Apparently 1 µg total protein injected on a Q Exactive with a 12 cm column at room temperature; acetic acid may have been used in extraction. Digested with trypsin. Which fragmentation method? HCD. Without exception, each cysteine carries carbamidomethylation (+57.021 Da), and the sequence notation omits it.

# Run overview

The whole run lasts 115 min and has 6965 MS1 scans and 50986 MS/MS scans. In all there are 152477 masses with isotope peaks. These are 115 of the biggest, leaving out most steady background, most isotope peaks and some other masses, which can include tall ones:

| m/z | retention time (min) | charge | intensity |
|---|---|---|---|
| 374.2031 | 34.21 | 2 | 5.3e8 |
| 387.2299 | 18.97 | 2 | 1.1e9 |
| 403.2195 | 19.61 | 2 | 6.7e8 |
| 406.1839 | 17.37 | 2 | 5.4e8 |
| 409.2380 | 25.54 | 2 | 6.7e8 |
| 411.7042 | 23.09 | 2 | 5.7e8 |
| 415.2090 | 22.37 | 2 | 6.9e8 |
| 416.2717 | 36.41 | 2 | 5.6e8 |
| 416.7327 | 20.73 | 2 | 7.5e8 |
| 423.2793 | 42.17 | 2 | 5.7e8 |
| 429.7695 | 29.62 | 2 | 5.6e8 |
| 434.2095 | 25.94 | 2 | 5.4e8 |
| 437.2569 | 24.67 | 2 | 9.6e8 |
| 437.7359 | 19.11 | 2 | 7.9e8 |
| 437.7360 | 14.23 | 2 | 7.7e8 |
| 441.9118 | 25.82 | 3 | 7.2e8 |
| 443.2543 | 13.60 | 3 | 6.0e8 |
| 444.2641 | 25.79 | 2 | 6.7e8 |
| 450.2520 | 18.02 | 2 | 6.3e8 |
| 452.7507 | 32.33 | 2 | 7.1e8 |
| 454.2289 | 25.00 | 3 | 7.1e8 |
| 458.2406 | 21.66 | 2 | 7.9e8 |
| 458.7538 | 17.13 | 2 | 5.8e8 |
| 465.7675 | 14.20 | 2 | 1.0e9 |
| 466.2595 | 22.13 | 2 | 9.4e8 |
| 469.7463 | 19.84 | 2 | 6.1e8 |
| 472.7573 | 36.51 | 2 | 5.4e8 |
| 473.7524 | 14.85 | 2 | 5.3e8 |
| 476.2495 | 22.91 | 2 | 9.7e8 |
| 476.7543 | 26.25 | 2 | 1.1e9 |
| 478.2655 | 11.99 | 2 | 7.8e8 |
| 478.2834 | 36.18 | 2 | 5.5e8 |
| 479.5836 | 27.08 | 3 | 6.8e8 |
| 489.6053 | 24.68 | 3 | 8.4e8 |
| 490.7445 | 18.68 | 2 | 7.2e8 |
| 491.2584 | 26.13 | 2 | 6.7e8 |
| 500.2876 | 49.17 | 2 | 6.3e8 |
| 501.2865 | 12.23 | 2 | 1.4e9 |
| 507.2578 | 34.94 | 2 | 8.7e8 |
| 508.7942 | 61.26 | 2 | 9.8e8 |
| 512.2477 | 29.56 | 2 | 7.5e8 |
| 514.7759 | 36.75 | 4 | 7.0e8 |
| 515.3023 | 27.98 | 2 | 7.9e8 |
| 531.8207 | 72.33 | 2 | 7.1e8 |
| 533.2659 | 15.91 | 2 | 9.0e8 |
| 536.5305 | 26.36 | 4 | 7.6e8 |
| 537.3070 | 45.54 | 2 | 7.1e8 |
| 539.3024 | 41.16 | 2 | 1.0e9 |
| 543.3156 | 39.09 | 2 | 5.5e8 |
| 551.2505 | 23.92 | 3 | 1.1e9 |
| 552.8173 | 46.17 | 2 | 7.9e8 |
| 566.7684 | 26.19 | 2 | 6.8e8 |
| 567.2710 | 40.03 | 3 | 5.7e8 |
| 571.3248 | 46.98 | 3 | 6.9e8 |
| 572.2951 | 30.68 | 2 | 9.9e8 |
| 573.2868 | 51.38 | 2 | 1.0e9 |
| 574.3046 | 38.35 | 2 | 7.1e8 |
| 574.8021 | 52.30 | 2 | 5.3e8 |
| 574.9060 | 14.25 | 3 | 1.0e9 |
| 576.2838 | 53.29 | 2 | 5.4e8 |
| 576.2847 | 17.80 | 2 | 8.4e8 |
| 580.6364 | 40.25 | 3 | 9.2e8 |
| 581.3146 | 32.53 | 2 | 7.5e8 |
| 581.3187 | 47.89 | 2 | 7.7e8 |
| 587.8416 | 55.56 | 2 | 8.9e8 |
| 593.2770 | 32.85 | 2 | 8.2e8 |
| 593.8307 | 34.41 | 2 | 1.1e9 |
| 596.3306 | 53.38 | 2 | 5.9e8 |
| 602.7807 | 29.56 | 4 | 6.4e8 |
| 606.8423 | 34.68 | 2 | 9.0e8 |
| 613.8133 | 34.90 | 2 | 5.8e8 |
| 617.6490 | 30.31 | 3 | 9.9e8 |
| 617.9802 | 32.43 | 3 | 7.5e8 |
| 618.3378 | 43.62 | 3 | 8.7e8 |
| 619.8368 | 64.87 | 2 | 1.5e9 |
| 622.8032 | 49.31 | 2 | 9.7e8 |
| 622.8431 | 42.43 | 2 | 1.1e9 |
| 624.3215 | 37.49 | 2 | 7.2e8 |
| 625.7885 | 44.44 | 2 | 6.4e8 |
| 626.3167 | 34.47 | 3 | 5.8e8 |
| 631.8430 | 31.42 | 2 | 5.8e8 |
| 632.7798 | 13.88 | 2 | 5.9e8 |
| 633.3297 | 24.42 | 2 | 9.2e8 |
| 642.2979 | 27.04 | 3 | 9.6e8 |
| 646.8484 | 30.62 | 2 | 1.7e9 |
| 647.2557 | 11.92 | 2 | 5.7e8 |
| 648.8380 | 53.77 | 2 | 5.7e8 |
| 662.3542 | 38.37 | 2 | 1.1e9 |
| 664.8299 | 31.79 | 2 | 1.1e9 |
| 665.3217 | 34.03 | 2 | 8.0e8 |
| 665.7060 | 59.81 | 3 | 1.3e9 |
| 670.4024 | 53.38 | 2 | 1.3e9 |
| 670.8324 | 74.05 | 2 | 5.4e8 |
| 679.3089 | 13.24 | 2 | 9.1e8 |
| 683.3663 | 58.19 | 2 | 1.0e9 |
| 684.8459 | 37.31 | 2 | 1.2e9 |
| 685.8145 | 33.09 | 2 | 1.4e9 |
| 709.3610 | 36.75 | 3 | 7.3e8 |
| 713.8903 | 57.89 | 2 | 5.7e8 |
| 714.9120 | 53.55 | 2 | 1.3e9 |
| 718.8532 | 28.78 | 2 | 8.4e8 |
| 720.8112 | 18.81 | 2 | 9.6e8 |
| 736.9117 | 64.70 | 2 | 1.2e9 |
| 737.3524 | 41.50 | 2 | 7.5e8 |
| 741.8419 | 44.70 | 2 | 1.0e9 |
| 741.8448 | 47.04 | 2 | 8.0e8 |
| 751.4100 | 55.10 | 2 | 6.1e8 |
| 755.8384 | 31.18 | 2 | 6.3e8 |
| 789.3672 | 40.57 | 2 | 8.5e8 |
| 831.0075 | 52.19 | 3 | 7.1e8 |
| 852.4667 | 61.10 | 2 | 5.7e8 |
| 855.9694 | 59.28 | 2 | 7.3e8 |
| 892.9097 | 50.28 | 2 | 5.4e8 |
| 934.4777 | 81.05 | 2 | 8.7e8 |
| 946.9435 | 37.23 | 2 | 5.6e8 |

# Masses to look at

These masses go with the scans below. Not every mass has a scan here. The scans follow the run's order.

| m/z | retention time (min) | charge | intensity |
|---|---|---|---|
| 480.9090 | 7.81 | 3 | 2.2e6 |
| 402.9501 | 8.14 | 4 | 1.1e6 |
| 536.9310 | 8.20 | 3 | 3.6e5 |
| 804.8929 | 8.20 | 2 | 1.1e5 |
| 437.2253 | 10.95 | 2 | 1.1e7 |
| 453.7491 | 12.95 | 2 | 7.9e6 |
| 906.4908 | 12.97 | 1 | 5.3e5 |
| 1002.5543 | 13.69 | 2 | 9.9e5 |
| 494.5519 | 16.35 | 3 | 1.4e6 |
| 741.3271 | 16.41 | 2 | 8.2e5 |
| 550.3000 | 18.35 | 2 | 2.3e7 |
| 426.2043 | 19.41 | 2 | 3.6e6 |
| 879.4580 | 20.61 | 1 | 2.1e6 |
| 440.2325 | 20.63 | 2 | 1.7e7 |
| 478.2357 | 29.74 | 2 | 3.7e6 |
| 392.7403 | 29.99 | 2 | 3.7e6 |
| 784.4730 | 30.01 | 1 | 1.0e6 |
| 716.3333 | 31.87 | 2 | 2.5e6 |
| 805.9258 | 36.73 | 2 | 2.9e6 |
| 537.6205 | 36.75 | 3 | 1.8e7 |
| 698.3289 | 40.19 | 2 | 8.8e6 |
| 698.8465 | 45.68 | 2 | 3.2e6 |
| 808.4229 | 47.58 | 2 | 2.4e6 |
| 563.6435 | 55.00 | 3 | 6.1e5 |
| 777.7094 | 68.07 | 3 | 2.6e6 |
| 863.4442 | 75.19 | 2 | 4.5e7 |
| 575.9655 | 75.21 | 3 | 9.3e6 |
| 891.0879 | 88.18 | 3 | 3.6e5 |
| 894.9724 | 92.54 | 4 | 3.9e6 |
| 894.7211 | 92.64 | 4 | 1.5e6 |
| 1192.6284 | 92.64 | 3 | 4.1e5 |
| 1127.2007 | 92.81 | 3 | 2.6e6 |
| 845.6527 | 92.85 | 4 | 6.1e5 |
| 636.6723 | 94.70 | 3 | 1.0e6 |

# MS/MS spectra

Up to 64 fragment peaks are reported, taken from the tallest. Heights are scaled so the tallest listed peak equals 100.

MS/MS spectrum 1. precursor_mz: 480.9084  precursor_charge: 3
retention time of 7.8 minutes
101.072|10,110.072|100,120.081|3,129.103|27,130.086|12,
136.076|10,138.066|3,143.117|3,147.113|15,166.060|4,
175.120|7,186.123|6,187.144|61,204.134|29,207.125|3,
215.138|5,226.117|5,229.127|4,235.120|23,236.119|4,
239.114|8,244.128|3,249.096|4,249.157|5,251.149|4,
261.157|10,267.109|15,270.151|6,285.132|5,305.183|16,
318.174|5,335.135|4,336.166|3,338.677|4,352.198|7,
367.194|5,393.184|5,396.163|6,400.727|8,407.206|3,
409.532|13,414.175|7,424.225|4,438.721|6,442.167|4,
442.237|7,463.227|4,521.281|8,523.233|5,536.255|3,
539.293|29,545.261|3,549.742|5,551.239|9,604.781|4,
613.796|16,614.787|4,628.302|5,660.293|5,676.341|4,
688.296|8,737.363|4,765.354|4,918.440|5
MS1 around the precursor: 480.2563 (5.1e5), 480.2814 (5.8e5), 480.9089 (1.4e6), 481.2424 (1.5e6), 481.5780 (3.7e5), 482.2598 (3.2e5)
Labelled peaks: imm. H at 110.072 | imm. F at 120.081 | y1-H2O at 129.103 | y1-NH3 at 130.086 | y1 at 147.113 | y2-H2O at 186.123 | a2 at 187.144 | y2 at 204.134 | HP-CO internal at 207.125 | b2 at 215.138 | HP internal at 235.120 | HT internal at 239.114 | HE-H2O internal at 249.096 | LH internal at 251.149 | HE internal at 267.109 | y5²⁺ at 270.151 | FH internal at 285.132 | y3 at 305.183 | PHT internal at 336.166 | y6²⁺ at 338.677 | b3 at 352.198 | PHTG internal at 393.184 | HEF-H2O internal at 396.163 | y7²⁺ at 407.206 | y10³⁺ at 409.532 | HEF internal at 414.175 | y4-H2O at 424.225 | y4 at 442.237 | b4-H2O at 463.227 | y5-H2O at 521.281 | y9-H2O²⁺ at 536.255 | y5 at 539.293 | y9²⁺ at 545.261 | y10-H2O²⁺ at 604.781 | y10²⁺ at 613.796 | b5 at 628.302 | y6 at 676.341 | b6 at 765.354
Proposed peptide: TLHEFHHPHTGK
Match confidence: near certain

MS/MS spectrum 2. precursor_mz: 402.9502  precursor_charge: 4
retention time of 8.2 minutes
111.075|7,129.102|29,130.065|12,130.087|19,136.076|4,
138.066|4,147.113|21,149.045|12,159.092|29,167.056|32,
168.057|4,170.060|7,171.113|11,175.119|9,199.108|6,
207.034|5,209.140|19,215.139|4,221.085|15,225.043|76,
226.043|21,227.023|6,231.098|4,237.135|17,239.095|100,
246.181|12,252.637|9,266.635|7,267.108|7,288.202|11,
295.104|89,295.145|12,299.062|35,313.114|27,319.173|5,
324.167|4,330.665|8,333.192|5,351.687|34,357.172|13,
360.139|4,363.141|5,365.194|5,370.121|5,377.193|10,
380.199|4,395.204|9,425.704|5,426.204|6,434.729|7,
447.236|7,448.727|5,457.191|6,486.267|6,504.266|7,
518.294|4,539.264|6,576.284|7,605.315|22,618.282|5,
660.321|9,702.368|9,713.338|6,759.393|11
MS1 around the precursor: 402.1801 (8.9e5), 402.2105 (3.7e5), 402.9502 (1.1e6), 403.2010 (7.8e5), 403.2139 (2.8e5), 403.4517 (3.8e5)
Labelled peaks: y1-H2O at 129.102 | y1-NH3 at 130.087 | y1 at 147.113 | imm. W at 159.092 | a2 at 209.140 | b2 at 237.135 | b5²⁺ at 266.635 | b6²⁺ at 295.145 | b3 at 324.167 | b7²⁺ at 330.665 | y2 at 333.192 | y5²⁺ at 357.172 | HGAV internal at 365.194 | b4-H2O at 377.193 | b8²⁺ at 380.199 | b4 at 395.204 | y6²⁺ at 425.704 | b12³⁺ at 426.204 | y3 at 447.236 | b9²⁺ at 448.727 | y9²⁺ at 539.264 | y4 at 576.284 | b7 at 660.321 | y5 at 713.338 | b8 at 759.393
Proposed peptide: HVSAHGAVHHENWK
Match confidence: near certain

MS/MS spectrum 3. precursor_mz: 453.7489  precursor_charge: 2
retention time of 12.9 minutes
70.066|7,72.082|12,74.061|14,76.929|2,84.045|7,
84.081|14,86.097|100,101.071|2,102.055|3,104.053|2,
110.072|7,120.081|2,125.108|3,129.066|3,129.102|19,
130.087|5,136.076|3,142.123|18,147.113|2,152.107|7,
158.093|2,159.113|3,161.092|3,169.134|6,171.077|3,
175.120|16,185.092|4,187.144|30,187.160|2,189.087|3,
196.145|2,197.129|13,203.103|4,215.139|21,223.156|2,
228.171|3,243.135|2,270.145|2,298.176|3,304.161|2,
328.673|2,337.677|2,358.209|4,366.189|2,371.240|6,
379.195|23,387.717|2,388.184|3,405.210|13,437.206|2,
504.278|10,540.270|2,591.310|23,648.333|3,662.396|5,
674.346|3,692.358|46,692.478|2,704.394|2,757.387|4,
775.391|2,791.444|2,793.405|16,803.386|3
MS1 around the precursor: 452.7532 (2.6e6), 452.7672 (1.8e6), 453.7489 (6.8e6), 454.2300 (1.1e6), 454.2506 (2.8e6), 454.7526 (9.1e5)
Labelled peaks: imm. V at 72.082 | imm. T at 74.061 | imm. E-H2O at 84.045 | imm. L/I at 86.097 | imm. E at 102.055 | y1-NH3 at 158.093 | TS-CO internal at 161.092 | TS-H2O internal at 171.077 | y1 at 175.120 | TT-H2O internal at 185.092 | a2 at 187.144 | TS internal at 189.087 | b2-H2O at 197.129 | TT internal at 203.103 | b2 at 215.139 | b3-H2O at 298.176 | y2 at 304.161 | y6-H2O²⁺ at 337.677 | y3-NH3 at 388.184 | y3 at 405.210 | y4 at 504.278 | y5 at 591.310 | y6-H2O at 674.346 | y6 at 692.358 | y7-H2O at 775.391 | y7 at 793.405
Proposed peptide: LTTSVTER
Match confidence: near certain

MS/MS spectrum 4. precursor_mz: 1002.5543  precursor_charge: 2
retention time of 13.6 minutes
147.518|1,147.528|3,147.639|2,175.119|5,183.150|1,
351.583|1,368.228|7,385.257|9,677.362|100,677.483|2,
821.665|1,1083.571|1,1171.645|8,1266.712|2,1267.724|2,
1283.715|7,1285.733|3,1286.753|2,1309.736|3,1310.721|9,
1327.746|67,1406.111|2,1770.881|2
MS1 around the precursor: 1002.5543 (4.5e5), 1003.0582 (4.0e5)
Labelled peaks: no ion series assigned
Proposed peptide: unassigned

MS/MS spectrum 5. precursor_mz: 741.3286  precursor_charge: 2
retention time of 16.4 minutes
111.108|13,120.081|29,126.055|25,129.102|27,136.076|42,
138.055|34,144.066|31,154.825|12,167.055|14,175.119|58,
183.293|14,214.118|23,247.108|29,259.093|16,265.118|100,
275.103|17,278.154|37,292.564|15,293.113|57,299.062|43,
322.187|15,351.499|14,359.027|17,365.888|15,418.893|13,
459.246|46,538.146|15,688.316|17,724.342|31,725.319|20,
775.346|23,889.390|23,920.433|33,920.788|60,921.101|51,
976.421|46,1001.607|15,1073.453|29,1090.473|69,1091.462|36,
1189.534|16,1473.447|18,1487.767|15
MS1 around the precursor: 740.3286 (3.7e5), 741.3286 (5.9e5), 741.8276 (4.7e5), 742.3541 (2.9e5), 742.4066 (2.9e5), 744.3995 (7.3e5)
Labelled peaks: imm. F at 120.081 | imm. Y at 136.076 | y1 at 175.119 | VN internal at 214.118 | a2 at 265.118 | b2-H2O at 275.103 | b2 at 293.113 | y2 at 322.187 | y3 at 459.246 | y5 at 688.316 | y6 at 775.346 | y7 at 889.390 | y8 at 976.421 | y9 at 1090.473 | y10 at 1189.534
Proposed peptide: EYVNSNSNDHFR
Match confidence: near certain

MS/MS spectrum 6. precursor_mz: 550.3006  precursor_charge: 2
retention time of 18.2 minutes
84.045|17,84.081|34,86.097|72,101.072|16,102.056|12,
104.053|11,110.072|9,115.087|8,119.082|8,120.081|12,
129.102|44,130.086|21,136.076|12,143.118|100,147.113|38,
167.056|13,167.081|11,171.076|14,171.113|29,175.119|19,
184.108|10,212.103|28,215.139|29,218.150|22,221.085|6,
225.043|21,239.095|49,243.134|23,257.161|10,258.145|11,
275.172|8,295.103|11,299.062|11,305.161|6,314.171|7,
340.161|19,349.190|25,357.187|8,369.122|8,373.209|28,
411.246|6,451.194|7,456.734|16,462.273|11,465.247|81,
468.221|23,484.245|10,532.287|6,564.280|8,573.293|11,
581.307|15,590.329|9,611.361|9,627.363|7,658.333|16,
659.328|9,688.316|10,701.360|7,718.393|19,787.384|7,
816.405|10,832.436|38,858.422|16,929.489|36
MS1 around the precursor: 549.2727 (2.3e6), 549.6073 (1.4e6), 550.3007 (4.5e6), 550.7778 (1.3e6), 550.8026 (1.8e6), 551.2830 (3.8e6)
Labelled peaks: imm. Q-NH3 at 84.045 | imm. K-NH3 at 84.081 | imm. L/I at 86.097 | imm. Q at 101.072 | imm. M at 104.053 | y1-H2O at 129.102 | y1-NH3 at 130.086 | a2 at 143.118 | y1 at 147.113 | b2 at 171.113 | PN-CO internal at 184.108 | PN internal at 212.103 | y2 at 218.150 | PNQ internal at 340.161 | y3 at 349.190 | y8-NH3²⁺ at 456.734 | y4 at 462.273 | y8²⁺ at 465.247 | PNQQ internal at 468.221 | PNQQI internal at 581.307 | y5 at 590.329 | y6-NH3 at 701.360 | y6 at 718.393 | y7 at 832.436 | y8 at 929.489
Proposed peptide: AVPNQQIMAK
Match confidence: near certain

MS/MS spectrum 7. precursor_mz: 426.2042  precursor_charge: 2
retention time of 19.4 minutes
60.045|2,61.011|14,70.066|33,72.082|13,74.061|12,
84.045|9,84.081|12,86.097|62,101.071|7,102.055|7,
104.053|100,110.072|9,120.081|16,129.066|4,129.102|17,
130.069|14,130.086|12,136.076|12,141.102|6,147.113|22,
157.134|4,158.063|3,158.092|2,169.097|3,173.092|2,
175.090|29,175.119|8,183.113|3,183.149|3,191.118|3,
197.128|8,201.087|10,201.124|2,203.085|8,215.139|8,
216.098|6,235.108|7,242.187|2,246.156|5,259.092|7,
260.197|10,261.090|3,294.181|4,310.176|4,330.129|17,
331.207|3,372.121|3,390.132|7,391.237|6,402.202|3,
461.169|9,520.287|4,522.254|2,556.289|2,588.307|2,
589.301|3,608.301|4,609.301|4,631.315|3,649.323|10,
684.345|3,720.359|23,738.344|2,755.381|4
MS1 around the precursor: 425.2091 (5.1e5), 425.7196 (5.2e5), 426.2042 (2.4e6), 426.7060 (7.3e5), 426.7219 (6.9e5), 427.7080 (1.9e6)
Labelled peaks: imm. E-H2O at 84.045 | imm. K-NH3 at 84.081 | imm. L/I at 86.097 | imm. E at 102.055 | imm. M at 104.053 | y1-H2O at 129.102 | y1-NH3 at 130.086 | y1 at 147.113 | AE-CO internal at 173.092 | a2 at 175.090 | AE internal at 201.087 | b2 at 203.085 | y2-H2O at 242.187 | EE internal at 259.092 | y2 at 260.197 | EM internal at 261.090 | AEE internal at 330.129 | EEM-H2O internal at 372.121 | EEM internal at 390.132 | y3 at 391.237 | b4 at 461.169 | y5-H2O at 631.315 | y5 at 649.323 | y6 at 720.359
Proposed peptide: MAEEMIK
Match confidence: near certain

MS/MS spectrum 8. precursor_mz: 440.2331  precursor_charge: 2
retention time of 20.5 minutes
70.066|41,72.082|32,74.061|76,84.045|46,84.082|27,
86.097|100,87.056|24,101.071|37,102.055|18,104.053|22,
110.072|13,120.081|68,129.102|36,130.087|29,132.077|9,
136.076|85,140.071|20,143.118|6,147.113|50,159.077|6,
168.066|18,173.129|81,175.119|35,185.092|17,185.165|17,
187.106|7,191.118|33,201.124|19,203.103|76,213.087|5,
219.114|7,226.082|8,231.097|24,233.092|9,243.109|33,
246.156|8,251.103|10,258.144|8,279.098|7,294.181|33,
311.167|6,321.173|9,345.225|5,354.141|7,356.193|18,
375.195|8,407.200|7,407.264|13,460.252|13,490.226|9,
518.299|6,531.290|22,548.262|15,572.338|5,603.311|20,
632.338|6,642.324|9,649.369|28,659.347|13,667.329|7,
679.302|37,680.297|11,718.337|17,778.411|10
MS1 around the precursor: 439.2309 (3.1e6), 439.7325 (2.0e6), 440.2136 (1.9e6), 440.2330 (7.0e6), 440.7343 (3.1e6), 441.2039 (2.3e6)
Labelled peaks: a1 at 74.061 | imm. E-H2O at 84.045 | imm. K-NH3 at 84.082 | imm. L/I at 86.097 | imm. N at 87.056 | imm. Q at 101.071 | imm. E at 102.055 | imm. F at 120.081 | y1-H2O at 129.102 | y1-NH3 at 130.087 | y1 at 147.113 | a2 at 203.103 | b2-H2O at 213.087 | b2 at 231.097 | y2 at 294.181 | NQL internal at 356.193 | y3 at 407.264 | y4-NH3 at 518.299 | y5-NH3 at 632.338 | y5 at 649.369 | y6 at 778.411
Proposed peptide: TENQLFK
Match confidence: near certain

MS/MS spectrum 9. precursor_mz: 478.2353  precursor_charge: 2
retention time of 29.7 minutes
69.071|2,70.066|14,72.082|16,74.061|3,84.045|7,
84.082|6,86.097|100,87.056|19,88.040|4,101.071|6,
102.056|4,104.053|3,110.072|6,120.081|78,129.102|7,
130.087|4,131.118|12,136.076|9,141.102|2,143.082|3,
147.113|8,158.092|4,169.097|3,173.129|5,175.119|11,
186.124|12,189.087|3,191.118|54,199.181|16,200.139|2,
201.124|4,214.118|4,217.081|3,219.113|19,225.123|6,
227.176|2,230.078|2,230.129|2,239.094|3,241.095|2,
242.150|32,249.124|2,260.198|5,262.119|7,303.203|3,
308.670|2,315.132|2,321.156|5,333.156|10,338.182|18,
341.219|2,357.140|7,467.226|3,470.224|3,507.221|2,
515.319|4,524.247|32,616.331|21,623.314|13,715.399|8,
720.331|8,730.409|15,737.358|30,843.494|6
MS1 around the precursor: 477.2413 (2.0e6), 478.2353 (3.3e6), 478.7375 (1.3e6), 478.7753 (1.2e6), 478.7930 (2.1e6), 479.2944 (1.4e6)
Labelled peaks: imm. V at 72.082 | imm. E-H2O at 84.045 | imm. N at 87.056 | imm. E at 102.056 | imm. F at 120.081 | imm. Y at 136.076 | y1-NH3 at 158.092 | y1 at 175.119 | NV-CO internal at 186.124 | a2 at 191.118 | NV internal at 214.118 | b2 at 219.113 | FN internal at 262.119 | y2-NH3 at 321.156 | b3 at 333.156 | y2 at 338.182 | y3 at 467.226 | y4-NH3 at 507.221 | y4 at 524.247 | y5 at 623.314 | y6-NH3 at 720.331 | y6 at 737.358
Proposed peptide: AFNVGEYR
Match confidence: near certain

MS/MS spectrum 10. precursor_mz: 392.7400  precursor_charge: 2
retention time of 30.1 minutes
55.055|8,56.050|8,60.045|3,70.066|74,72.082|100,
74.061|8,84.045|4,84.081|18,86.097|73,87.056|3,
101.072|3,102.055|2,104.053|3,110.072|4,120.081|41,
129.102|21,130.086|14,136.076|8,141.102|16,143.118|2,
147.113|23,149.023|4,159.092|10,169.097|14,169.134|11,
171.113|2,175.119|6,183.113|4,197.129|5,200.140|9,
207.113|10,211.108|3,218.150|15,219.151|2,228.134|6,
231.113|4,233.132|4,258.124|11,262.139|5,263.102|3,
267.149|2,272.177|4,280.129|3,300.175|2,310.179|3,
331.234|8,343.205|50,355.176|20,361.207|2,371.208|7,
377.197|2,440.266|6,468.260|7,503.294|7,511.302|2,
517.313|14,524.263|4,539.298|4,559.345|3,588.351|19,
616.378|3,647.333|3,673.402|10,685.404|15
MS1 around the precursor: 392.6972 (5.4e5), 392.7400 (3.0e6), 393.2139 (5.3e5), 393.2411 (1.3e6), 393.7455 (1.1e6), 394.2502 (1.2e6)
Labelled peaks: imm. P at 70.066 | imm. V at 72.082 | imm. K-NH3 at 84.081 | imm. L/I at 86.097 | y1-H2O at 129.102 | y1-NH3 at 130.086 | PA-CO internal at 141.102 | y1 at 147.113 | imm. W at 159.092 | PA internal at 169.097 | a2 at 169.134 | b2 at 197.129 | y2-H2O at 200.140 | y2 at 218.150 | y2 isotope at 219.151 | AW internal at 258.124 | y3 at 331.234 | y6²⁺ at 343.205 | PAW internal at 355.176 | AWI internal at 371.208 | PAWI internal at 468.260 | y4 at 517.313 | PAWIA internal at 539.298 | y5 at 588.351 | y6 at 685.404
Proposed peptide: VPAWIAK
Match confidence: near certain

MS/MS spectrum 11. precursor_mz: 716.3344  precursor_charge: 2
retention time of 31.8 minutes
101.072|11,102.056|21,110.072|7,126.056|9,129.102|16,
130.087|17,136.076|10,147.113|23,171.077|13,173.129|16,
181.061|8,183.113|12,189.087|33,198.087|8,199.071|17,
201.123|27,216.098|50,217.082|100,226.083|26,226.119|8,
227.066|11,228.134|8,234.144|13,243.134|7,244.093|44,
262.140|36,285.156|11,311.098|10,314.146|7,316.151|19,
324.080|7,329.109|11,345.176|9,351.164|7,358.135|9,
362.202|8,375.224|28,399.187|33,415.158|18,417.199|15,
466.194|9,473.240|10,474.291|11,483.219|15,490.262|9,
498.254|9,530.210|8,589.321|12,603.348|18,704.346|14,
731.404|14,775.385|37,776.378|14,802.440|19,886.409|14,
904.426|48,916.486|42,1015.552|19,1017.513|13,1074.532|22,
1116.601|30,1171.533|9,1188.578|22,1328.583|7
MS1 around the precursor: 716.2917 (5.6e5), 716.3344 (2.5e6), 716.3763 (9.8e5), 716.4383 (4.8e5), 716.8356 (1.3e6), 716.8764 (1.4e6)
Labelled peaks: imm. E at 102.056 | y1-H2O at 129.102 | y1-NH3 at 130.087 | y1 at 147.113 | a2 at 216.098 | b2-H2O at 226.083 | b2-NH3 at 227.066 | b2 at 244.093 | y2 at 262.140 | NGL internal at 285.156 | b3 at 358.135 | y3 at 375.224 | b4 at 415.158 | y4 at 474.291 | y5 at 589.321 | y6 at 704.346 | y7 at 775.385 | y8-H2O at 886.409 | y8 at 904.426 | y9 at 1017.513 | y10 at 1074.532 | y11 at 1188.578
Proposed peptide: NENGLEADDVIDK
Match confidence: near certain
Apparently also in the isolation window: SEVTVNAQLQQSK [z=2] - b2 at 217.082 | y2 at 234.144 | b3 at 316.151 | y3 at 362.202 | b4 at 417.199 | y4 at 490.262 | y5 at 603.348 | y6 at 731.404 | y7 at 802.440 | y8 at 916.486 | y9 at 1015.552 | y10 at 1116.601

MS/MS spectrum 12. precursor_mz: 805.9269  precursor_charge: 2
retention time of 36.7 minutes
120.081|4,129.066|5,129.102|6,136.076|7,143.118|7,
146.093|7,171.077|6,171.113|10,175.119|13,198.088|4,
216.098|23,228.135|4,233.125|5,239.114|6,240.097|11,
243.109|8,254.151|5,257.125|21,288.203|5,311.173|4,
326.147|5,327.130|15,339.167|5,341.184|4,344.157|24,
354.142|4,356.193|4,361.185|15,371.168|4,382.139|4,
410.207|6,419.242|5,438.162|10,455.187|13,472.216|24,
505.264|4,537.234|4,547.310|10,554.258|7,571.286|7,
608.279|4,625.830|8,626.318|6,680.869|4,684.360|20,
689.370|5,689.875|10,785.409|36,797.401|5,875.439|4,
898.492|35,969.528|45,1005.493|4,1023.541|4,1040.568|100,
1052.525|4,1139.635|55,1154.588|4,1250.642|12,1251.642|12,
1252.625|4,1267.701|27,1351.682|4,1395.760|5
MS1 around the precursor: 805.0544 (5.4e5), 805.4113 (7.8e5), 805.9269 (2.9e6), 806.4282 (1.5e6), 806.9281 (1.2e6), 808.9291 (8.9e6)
Labelled peaks: VA-CO internal at 143.118 | VA internal at 171.113 | y1 at 175.119 | b2-H2O at 198.088 | b2 at 216.098 | QV internal at 228.135 | TH internal at 239.114 | NQ internal at 243.109 | QQ internal at 257.125 | y2 at 288.203 | b3-H2O at 326.147 | b3-NH3 at 327.130 | b3 at 344.157 | QQV internal at 356.193 | NQQ internal at 371.168 | y3 at 419.242 | b4-NH3 at 455.187 | b4 at 472.216 | y4 at 547.310 | b5-NH3 at 554.258 | b5 at 571.286 | y5 at 684.360 | y12-H2O²⁺ at 689.370 | y12-NH3²⁺ at 689.875 | y6 at 785.409 | y7 at 898.492 | y8 at 969.528 | y9-NH3 at 1023.541 | y9 at 1040.568 | y10 at 1139.635 | y11 at 1267.701 | y12 at 1395.760
Proposed peptide: TNQQVAALTHQMIR
Match confidence: near certain

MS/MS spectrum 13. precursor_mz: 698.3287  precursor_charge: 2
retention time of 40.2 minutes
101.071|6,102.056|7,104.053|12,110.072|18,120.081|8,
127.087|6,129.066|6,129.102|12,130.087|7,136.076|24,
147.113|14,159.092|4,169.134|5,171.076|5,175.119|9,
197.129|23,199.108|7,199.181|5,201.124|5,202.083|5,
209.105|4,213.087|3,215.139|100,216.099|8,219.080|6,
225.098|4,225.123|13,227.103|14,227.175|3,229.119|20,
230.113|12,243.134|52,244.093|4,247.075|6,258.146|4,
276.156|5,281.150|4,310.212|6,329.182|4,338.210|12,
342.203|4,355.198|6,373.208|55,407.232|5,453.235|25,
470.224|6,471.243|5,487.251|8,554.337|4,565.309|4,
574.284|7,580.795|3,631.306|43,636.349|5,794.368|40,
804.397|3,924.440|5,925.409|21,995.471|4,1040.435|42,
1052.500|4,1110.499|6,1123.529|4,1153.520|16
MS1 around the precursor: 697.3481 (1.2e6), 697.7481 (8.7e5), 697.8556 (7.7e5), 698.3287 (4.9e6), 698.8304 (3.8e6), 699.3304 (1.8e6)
Labelled peaks: a1 at 102.056 | imm. M at 104.053 | y1-H2O at 129.102 | y1-NH3 at 130.087 | imm. Y at 136.076 | y1 at 147.113 | PE-CO internal at 199.108 | LI-CO internal at 199.181 | ID-CO internal at 201.124 | SN internal at 202.083 | a2 at 215.139 | DM-CO internal at 219.080 | b2-H2O at 225.123 | PE internal at 227.103 | LI internal at 227.175 | ID internal at 229.119 | b2 at 243.134 | DM internal at 247.075 | y2-H2O at 258.146 | y2 at 276.156 | b3-H2O at 338.210 | LID internal at 342.203 | y3-H2O at 355.198 | y3 at 373.208 | b4-H2O at 453.235 | y4-NH3 at 470.224 | b4 at 471.243 | y4 at 487.251 | y5 at 574.284 | y6 at 631.306 | y7 at 794.368 | y8 at 925.409 | y9 at 1040.435 | y10 at 1153.520
Proposed peptide: ELIDMYGSNPEK
Match confidence: near certain

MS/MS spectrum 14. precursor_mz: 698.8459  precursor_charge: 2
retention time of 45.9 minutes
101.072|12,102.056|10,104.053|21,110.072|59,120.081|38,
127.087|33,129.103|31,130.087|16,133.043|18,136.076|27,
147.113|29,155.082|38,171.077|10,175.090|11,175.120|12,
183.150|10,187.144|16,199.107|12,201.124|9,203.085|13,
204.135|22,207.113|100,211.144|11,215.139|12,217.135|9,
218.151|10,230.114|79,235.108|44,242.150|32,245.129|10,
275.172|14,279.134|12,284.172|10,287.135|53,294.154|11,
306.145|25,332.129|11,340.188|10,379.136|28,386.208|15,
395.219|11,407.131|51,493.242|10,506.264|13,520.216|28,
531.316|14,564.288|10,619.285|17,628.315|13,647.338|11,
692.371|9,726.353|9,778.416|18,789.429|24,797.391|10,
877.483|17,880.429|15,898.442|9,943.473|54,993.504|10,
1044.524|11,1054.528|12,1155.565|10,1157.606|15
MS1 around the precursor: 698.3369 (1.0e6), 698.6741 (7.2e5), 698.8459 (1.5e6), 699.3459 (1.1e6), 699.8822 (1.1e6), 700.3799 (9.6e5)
Labelled peaks: imm. M at 104.053 | imm. H at 110.072 | y1-H2O at 129.103 | y1-NH3 at 130.087 | y1 at 147.113 | y2 at 204.135 | y3 at 275.172 | a4 at 379.136 | b4 at 407.131 | y5 at 493.242 | b5 at 520.216 | y6 at 564.288 | b6 at 619.285 | y8 at 778.416 | y9 at 877.483
Proposed peptide: DN[-17.0265]GHLVTIASMAGK
Match confidence: likely

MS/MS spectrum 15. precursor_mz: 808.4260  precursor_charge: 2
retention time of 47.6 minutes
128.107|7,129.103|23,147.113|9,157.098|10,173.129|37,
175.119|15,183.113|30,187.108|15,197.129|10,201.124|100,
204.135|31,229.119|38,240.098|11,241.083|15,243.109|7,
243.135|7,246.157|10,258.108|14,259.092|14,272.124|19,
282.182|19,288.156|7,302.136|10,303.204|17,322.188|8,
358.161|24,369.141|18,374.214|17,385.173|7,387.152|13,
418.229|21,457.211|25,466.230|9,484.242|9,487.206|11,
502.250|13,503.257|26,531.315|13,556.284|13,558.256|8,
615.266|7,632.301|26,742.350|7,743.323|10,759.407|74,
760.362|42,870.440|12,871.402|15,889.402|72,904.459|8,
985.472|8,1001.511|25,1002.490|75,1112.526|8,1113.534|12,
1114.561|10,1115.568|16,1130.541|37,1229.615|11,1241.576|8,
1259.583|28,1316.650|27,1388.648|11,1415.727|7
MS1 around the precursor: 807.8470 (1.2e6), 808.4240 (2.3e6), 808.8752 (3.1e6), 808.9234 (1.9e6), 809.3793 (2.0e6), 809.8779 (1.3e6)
Labelled peaks: y1-H2O at 129.103 | y1 at 147.113 | a2 at 173.129 | b2-H2O at 183.113 | y2-NH3 at 187.108 | b2 at 201.124 | y2 at 204.135 | DVG internal at 272.124 | b3-H2O at 282.182 | TVS internal at 288.156 | VSD internal at 302.136 | y3 at 303.204 | y4 at 418.229 | PMLD internal at 457.211 | b5-H2O at 484.242 | b5 at 502.250 | y5 at 531.315 | PMLDV internal at 556.284 | y7 at 759.407 | y8-NH3 at 870.440 | y9 at 1001.511 | y11 at 1229.615 | y12 at 1316.650 | y13 at 1415.727
Proposed peptide: VTVSDINQPMLDVGK
Match confidence: near certain
Apparently also in the isolation window: DLEEQLEQEEQAR [z=2] - y1 at 175.119 | b2 at 229.119 | y2 at 246.157 | b3 at 358.161 | y3 at 374.214 | b4 at 487.206 | y4 at 503.257 | b5 at 615.266 | y5 at 632.301 | y6 at 760.362 | y7 at 889.402 | y8 at 1002.490 | y9 at 1130.541 | y10 at 1259.583

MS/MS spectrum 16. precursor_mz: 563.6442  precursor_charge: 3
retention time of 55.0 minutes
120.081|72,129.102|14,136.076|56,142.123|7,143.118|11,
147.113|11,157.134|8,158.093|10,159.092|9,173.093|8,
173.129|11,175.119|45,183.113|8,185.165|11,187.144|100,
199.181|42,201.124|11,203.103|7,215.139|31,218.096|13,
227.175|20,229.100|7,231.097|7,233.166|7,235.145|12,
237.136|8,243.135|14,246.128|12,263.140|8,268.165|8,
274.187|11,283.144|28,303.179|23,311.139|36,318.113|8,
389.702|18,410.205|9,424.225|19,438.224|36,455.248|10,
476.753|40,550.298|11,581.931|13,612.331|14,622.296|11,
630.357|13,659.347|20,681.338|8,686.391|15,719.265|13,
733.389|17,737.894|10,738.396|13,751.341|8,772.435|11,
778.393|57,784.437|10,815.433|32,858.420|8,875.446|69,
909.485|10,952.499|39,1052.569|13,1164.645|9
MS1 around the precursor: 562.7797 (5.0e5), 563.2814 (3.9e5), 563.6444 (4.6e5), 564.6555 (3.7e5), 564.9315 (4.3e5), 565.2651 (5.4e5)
Labelled peaks: imm. F at 120.081 | imm. Y at 136.076 | y1-NH3 at 158.093 | y1 at 175.119 | a2 at 187.144 | b2 at 215.139 | LFY internal at 424.225 | y8²⁺ at 476.753 | y6 at 686.391 | y12²⁺ at 737.894 | y12²⁺ isotope at 738.396 | y7 at 815.433 | y8 at 952.499 | y10 at 1164.645
Proposed peptide: TLFYLVHENGNILR
Match confidence: very likely

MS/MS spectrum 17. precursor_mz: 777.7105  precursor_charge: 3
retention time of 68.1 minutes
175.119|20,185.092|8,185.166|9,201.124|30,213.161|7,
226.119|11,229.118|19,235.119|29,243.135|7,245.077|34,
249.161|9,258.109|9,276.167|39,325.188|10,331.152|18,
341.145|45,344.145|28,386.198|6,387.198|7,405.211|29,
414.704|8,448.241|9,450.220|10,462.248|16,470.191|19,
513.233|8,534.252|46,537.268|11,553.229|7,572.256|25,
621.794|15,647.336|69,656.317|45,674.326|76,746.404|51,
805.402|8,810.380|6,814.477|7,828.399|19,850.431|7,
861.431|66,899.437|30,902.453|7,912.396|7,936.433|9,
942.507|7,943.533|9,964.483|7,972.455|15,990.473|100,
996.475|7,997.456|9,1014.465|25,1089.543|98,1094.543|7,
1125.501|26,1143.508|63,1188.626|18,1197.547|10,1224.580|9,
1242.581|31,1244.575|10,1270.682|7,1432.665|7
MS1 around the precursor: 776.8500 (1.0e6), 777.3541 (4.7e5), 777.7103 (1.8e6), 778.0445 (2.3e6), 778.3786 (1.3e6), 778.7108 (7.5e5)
Labelled peaks: y1 at 175.119 | VI-CO internal at 185.166 | EV-CO internal at 201.124 | VI internal at 213.161 | PGA internal at 226.119 | EV internal at 229.118 | b2 at 235.119 | IE internal at 243.135 | DE internal at 245.077 | y2 at 276.167 | PNL internal at 325.188 | b3-H2O at 331.152 | DPGA internal at 341.145 | DEV internal at 344.145 | y3-H2O at 387.198 | y3 at 405.211 | b8²⁺ at 414.704 | b9²⁺ at 450.220 | b4 at 462.248 | PGADE internal at 470.191 | y4 at 534.252 | PNLPD internal at 537.268 | PDPGAD internal at 553.229 | b11²⁺ at 572.256 | b12²⁺ at 621.794 | y5 at 647.336 | b6-H2O at 656.317 | b6 at 674.326 | y6 at 746.404 | b8 at 828.399 | y7 at 861.431 | b9 at 899.437 | y8-H2O at 972.455 | y8 at 990.473 | b10 at 1014.465 | y9 at 1089.543 | b11-H2O at 1125.501 | b11 at 1143.508 | b12 at 1242.581
Proposed peptide: HPNLPDPGADEVVEDVIEETR
Match confidence: near certain

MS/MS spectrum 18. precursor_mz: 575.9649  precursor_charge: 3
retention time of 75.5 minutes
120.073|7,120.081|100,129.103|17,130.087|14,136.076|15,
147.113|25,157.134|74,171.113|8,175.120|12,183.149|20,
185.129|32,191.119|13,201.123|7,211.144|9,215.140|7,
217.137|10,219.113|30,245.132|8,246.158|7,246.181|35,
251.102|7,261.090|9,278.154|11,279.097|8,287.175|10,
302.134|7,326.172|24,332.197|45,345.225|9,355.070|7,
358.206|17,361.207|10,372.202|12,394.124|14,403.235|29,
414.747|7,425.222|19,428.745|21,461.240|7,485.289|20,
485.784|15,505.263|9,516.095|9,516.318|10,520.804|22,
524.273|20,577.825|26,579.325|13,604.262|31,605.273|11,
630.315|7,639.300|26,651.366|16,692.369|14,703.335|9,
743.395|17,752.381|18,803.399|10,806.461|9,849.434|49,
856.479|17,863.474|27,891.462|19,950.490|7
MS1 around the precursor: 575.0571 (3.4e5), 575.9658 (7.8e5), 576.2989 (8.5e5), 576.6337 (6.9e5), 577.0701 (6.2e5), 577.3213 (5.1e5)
Labelled peaks: imm. F at 120.081 | y1-H2O at 129.103 | y1-NH3 at 130.087 | imm. Y at 136.076 | y1 at 147.113 | a2 at 157.134 | PL-CO internal at 183.149 | b2 at 185.129 | FA-CO internal at 191.119 | PL internal at 211.144 | LM-CO internal at 217.137 | FA internal at 219.113 | LM internal at 245.132 | y2 at 246.181 | DY-CO internal at 251.102 | ME internal at 261.090 | DY internal at 279.097 | PLD internal at 326.172 | b3 at 332.197 | y3 at 361.207 | DYD internal at 394.124 | b4 at 403.235 | y7²⁺ at 425.222 | b5 at 516.318 | y4 at 524.273 | PLDYD internal at 604.262 | y5 at 639.300 | PLDYDV internal at 703.335 | y6 at 752.381 | y7 at 849.434 | y8 at 950.490
Proposed peptide: AIFALMETPLDYDVK
Match confidence: near certain

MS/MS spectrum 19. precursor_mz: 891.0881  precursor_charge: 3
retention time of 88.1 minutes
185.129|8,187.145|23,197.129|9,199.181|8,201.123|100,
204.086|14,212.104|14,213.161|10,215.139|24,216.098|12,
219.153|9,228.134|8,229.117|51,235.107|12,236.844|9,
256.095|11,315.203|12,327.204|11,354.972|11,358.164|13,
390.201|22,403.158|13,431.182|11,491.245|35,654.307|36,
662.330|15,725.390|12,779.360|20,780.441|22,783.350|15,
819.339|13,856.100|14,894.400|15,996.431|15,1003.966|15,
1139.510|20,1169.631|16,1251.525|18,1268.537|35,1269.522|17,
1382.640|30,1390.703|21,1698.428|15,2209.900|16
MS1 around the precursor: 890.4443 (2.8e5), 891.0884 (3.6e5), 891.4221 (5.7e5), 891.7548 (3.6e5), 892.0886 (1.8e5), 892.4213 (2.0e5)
Labelled peaks: AL internal at 185.129 | TL-CO internal at 187.145 | TL-H2O internal at 197.129 | a2 at 201.123 | TL internal at 215.139 | TN internal at 216.098 | b2 at 229.117 | SF internal at 235.107 | b3 at 358.164 | y3 at 390.201 | y4 at 491.245 | y5 at 654.307 | y6 at 783.350 | y10-NH3 at 1251.525 | y10 at 1268.537
Proposed peptide: DLEGSFDALQTLLENNQEYTNEK
Match confidence: very likely

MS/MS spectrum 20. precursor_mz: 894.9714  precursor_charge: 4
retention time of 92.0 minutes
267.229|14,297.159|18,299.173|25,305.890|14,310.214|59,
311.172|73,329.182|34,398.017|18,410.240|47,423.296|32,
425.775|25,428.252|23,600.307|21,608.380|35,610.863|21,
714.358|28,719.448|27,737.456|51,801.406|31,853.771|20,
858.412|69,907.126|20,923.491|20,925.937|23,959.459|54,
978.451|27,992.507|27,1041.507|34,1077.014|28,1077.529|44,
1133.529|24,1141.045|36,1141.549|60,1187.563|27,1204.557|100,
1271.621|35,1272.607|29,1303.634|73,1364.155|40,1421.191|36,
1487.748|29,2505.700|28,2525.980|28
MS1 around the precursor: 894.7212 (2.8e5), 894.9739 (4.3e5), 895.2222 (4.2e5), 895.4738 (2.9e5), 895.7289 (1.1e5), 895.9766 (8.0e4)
Labelled peaks: IGQ internal at 299.173 | VPL internal at 310.214 | b3-H2O at 311.172 | b3 at 329.182 | b4-H2O at 410.240 | PLVI internal at 423.296 | b4 at 428.252 | y4 at 600.307 | PLVIGQ internal at 608.380 | y5 at 714.358 | b7-H2O at 719.448 | b7 at 737.456 | y7 at 858.412 | y17-NH3²⁺ at 925.937 | y8 at 959.459 | y19²⁺ at 1041.507 | y20²⁺ at 1077.014 | y21²⁺ at 1141.549 | y11 at 1204.557 | y23²⁺ at 1271.621 | y12 at 1303.634 | y25²⁺ at 1364.155 | y14 at 1487.748
Proposed peptide: IQSVPLVIGQFLEAVDQN[+0.9840]HAIVGSTTGSNYYVR
Match confidence: toss-up
Not ruled out: IQSVPLVIGQFLEAVDQ[+0.9840]NHAIVGSTTGSNYYVR (long shot); IQSVPLVIGQFLEAVDQNHAIVGSTTGSNYYVR picked at isotope +1 (long shot)

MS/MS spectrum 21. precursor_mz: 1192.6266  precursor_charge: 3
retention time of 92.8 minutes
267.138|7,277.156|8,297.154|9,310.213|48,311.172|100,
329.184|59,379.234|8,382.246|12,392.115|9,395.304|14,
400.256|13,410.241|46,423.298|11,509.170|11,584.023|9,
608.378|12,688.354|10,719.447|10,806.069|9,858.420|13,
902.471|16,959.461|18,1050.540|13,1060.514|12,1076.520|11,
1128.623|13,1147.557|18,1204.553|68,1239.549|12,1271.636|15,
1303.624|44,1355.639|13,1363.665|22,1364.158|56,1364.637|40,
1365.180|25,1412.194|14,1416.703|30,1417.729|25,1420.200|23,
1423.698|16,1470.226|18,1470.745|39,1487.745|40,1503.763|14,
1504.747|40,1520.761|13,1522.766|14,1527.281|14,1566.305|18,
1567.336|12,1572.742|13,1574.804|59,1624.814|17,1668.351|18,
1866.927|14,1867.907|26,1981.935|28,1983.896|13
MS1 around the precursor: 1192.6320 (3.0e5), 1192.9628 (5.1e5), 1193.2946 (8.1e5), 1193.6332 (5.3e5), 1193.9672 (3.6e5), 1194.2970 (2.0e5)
Labelled peaks: VPL internal at 310.213 | b3-H2O at 311.172 | b3 at 329.184 | b4-H2O at 410.241 | PLVI internal at 423.298 | PLVIGQ internal at 608.378 | b7-H2O at 719.447 | y7 at 858.420 | y8 at 959.461 | y9 at 1060.514 | y20²⁺ at 1076.520 | b21-NH3²⁺ at 1128.623 | y10 at 1147.557 | y11 at 1204.553 | y12 at 1303.624 | y25²⁺ at 1363.665 | y25²⁺ isotope at 1364.158 | y13 at 1416.703 | y26²⁺ at 1420.200 | y14-NH3 at 1470.745 | y14 at 1487.745 | y29-NH3²⁺ at 1566.305 | y29²⁺ at 1574.804 | y15 at 1624.814 | y17 at 1866.927 | y18 at 1981.935
Proposed peptide: IQSVPLVIGQFLEAVDQNHAIVGSTTGSNYYVR
Match confidence: near certain

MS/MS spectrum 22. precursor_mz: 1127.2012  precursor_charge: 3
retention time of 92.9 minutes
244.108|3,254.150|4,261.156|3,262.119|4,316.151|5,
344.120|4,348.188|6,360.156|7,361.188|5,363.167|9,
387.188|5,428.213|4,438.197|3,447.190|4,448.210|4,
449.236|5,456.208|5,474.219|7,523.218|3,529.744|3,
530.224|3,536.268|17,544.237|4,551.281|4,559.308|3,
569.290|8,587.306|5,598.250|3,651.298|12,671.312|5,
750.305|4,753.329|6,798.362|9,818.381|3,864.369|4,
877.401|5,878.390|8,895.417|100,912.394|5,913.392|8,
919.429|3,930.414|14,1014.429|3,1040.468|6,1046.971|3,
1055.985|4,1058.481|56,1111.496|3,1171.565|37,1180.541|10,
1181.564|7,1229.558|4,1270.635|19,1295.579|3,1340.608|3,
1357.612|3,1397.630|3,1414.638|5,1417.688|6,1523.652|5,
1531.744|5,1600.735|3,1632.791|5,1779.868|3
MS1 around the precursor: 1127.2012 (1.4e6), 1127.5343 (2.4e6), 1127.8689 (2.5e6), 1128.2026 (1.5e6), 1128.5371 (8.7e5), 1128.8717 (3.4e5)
Labelled peaks: GW internal at 244.108 | b3-H2O at 254.150 | y2 at 261.156 | NF internal at 262.119 | SLD internal at 316.151 | NND internal at 344.120 | y3 at 348.188 | PFD internal at 360.156 | NFV internal at 361.188 | FTN internal at 363.167 | b4 at 387.188 | PTTQ internal at 428.213 | PFDS internal at 447.190 | y8²⁺ at 448.210 | y4 at 449.236 | b5-H2O at 456.208 | b5 at 474.219 | YPFD internal at 523.218 | y9²⁺ at 529.744 | y5 at 536.268 | a6 at 559.308 | b6-H2O at 569.290 | b6 at 587.306 | y6 at 651.298 | PTTQGW internal at 671.312 | y7 at 798.362 | y8-H2O at 877.401 | y8-NH3 at 878.390 | y8 at 895.417 | b9-NH3 at 913.392 | b9 at 930.414 | y9-H2O at 1040.468 | y9 at 1058.481 | b11-NH3 at 1111.496 | y10 at 1171.565 | b12 at 1229.558 | y11 at 1270.635 | b13-NH3 at 1340.608 | b13 at 1357.612 | b14-NH3 at 1397.630 | b14 at 1414.638 | y12 at 1417.688 | y13 at 1531.744 | b15 at 1600.735 | y14 at 1632.791 | y15 at 1779.868
Proposed peptide: ASLDSINNDPTTQGWFTNFVLYPFDSTSNK
Match confidence: near certain

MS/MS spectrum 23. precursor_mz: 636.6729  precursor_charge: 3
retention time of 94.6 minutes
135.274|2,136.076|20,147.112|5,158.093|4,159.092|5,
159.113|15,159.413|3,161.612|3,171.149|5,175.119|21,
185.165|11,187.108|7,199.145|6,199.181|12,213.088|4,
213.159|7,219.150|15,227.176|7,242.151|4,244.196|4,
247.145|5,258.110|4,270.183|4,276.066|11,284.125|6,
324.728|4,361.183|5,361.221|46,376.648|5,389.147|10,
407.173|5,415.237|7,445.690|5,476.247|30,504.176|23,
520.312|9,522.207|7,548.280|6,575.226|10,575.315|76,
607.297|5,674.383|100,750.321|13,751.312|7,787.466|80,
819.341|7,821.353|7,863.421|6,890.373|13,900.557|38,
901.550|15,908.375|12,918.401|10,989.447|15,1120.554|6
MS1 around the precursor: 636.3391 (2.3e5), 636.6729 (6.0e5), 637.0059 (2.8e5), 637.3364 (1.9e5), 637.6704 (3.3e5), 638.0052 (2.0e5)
Labelled peaks: no ion series assigned
Proposed peptide: no reliable match
Several fragments fit a peptide of similar m/z: FVCDLDASVLLVVDSVR [z=3] - y1 at 175.119 | b2 at 247.145 | y3 at 361.221 | b3 at 407.173 | y4 at 476.247 | y5 at 575.315 | y6 at 674.383 | y7 at 787.466 | b7 at 821.353 | y8 at 900.557

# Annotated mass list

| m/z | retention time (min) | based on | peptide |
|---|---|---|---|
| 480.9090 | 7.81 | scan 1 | TLHEFHHPHTGK |
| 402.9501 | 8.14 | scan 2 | HVSAHGAVHHENWK |
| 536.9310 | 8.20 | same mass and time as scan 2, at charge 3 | HVSAHGAVHHENWK |
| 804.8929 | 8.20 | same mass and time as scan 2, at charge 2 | HVSAHGAVHHENWK |
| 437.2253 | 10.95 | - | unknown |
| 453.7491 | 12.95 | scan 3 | LTTSVTER |
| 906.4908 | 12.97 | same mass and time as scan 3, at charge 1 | LTTSVTER |
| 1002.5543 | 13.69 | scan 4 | unknown |
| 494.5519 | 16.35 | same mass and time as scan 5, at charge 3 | EYVNSNSNDHFR |
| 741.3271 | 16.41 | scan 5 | EYVNSNSNDHFR |
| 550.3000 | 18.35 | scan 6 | AVPNQQIMAK |
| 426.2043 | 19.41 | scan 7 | MAEEMIK |
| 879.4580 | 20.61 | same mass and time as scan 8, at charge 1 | TENQLFK |
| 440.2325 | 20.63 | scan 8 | TENQLFK |
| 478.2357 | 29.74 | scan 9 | AFNVGEYR |
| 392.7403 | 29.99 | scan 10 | VPAWIAK |
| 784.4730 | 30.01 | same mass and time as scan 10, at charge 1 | VPAWIAK |
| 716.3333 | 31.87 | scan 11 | NENGLEADDVIDK |
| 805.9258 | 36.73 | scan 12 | TNQQVAALTHQMIR |
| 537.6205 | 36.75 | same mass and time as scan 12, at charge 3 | TNQQVAALTHQMIR |
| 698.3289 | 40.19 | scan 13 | ELIDMYGSNPEK |
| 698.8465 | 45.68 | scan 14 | DN[-17.0265]GHLVTIASMAGK (uncertain) |
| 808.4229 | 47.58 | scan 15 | VTVSDINQPMLDVGK |
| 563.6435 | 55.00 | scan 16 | TLFYLVHENGNILR |
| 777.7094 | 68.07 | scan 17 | HPNLPDPGADEVVEDVIEETR |
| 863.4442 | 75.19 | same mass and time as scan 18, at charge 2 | AIFALMETPLDYDVK |
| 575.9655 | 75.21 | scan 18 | AIFALMETPLDYDVK |
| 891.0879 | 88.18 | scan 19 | DLEGSFDALQTLLENNQEYTNEK |
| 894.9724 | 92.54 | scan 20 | IQSVPLVIGQFLEAVDQN[+0.9840]HAIVGSTTGSNYYVR (modification uncertain) |
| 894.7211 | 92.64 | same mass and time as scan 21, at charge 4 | IQSVPLVIGQFLEAVDQNHAIVGSTTGSNYYVR |
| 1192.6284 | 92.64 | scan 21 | IQSVPLVIGQFLEAVDQNHAIVGSTTGSNYYVR |
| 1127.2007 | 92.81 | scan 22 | ASLDSINNDPTTQGWFTNFVLYPFDSTSNK |
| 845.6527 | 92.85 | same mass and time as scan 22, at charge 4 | ASLDSINNDPTTQGWFTNFVLYPFDSTSNK |
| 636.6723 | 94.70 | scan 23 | unknown |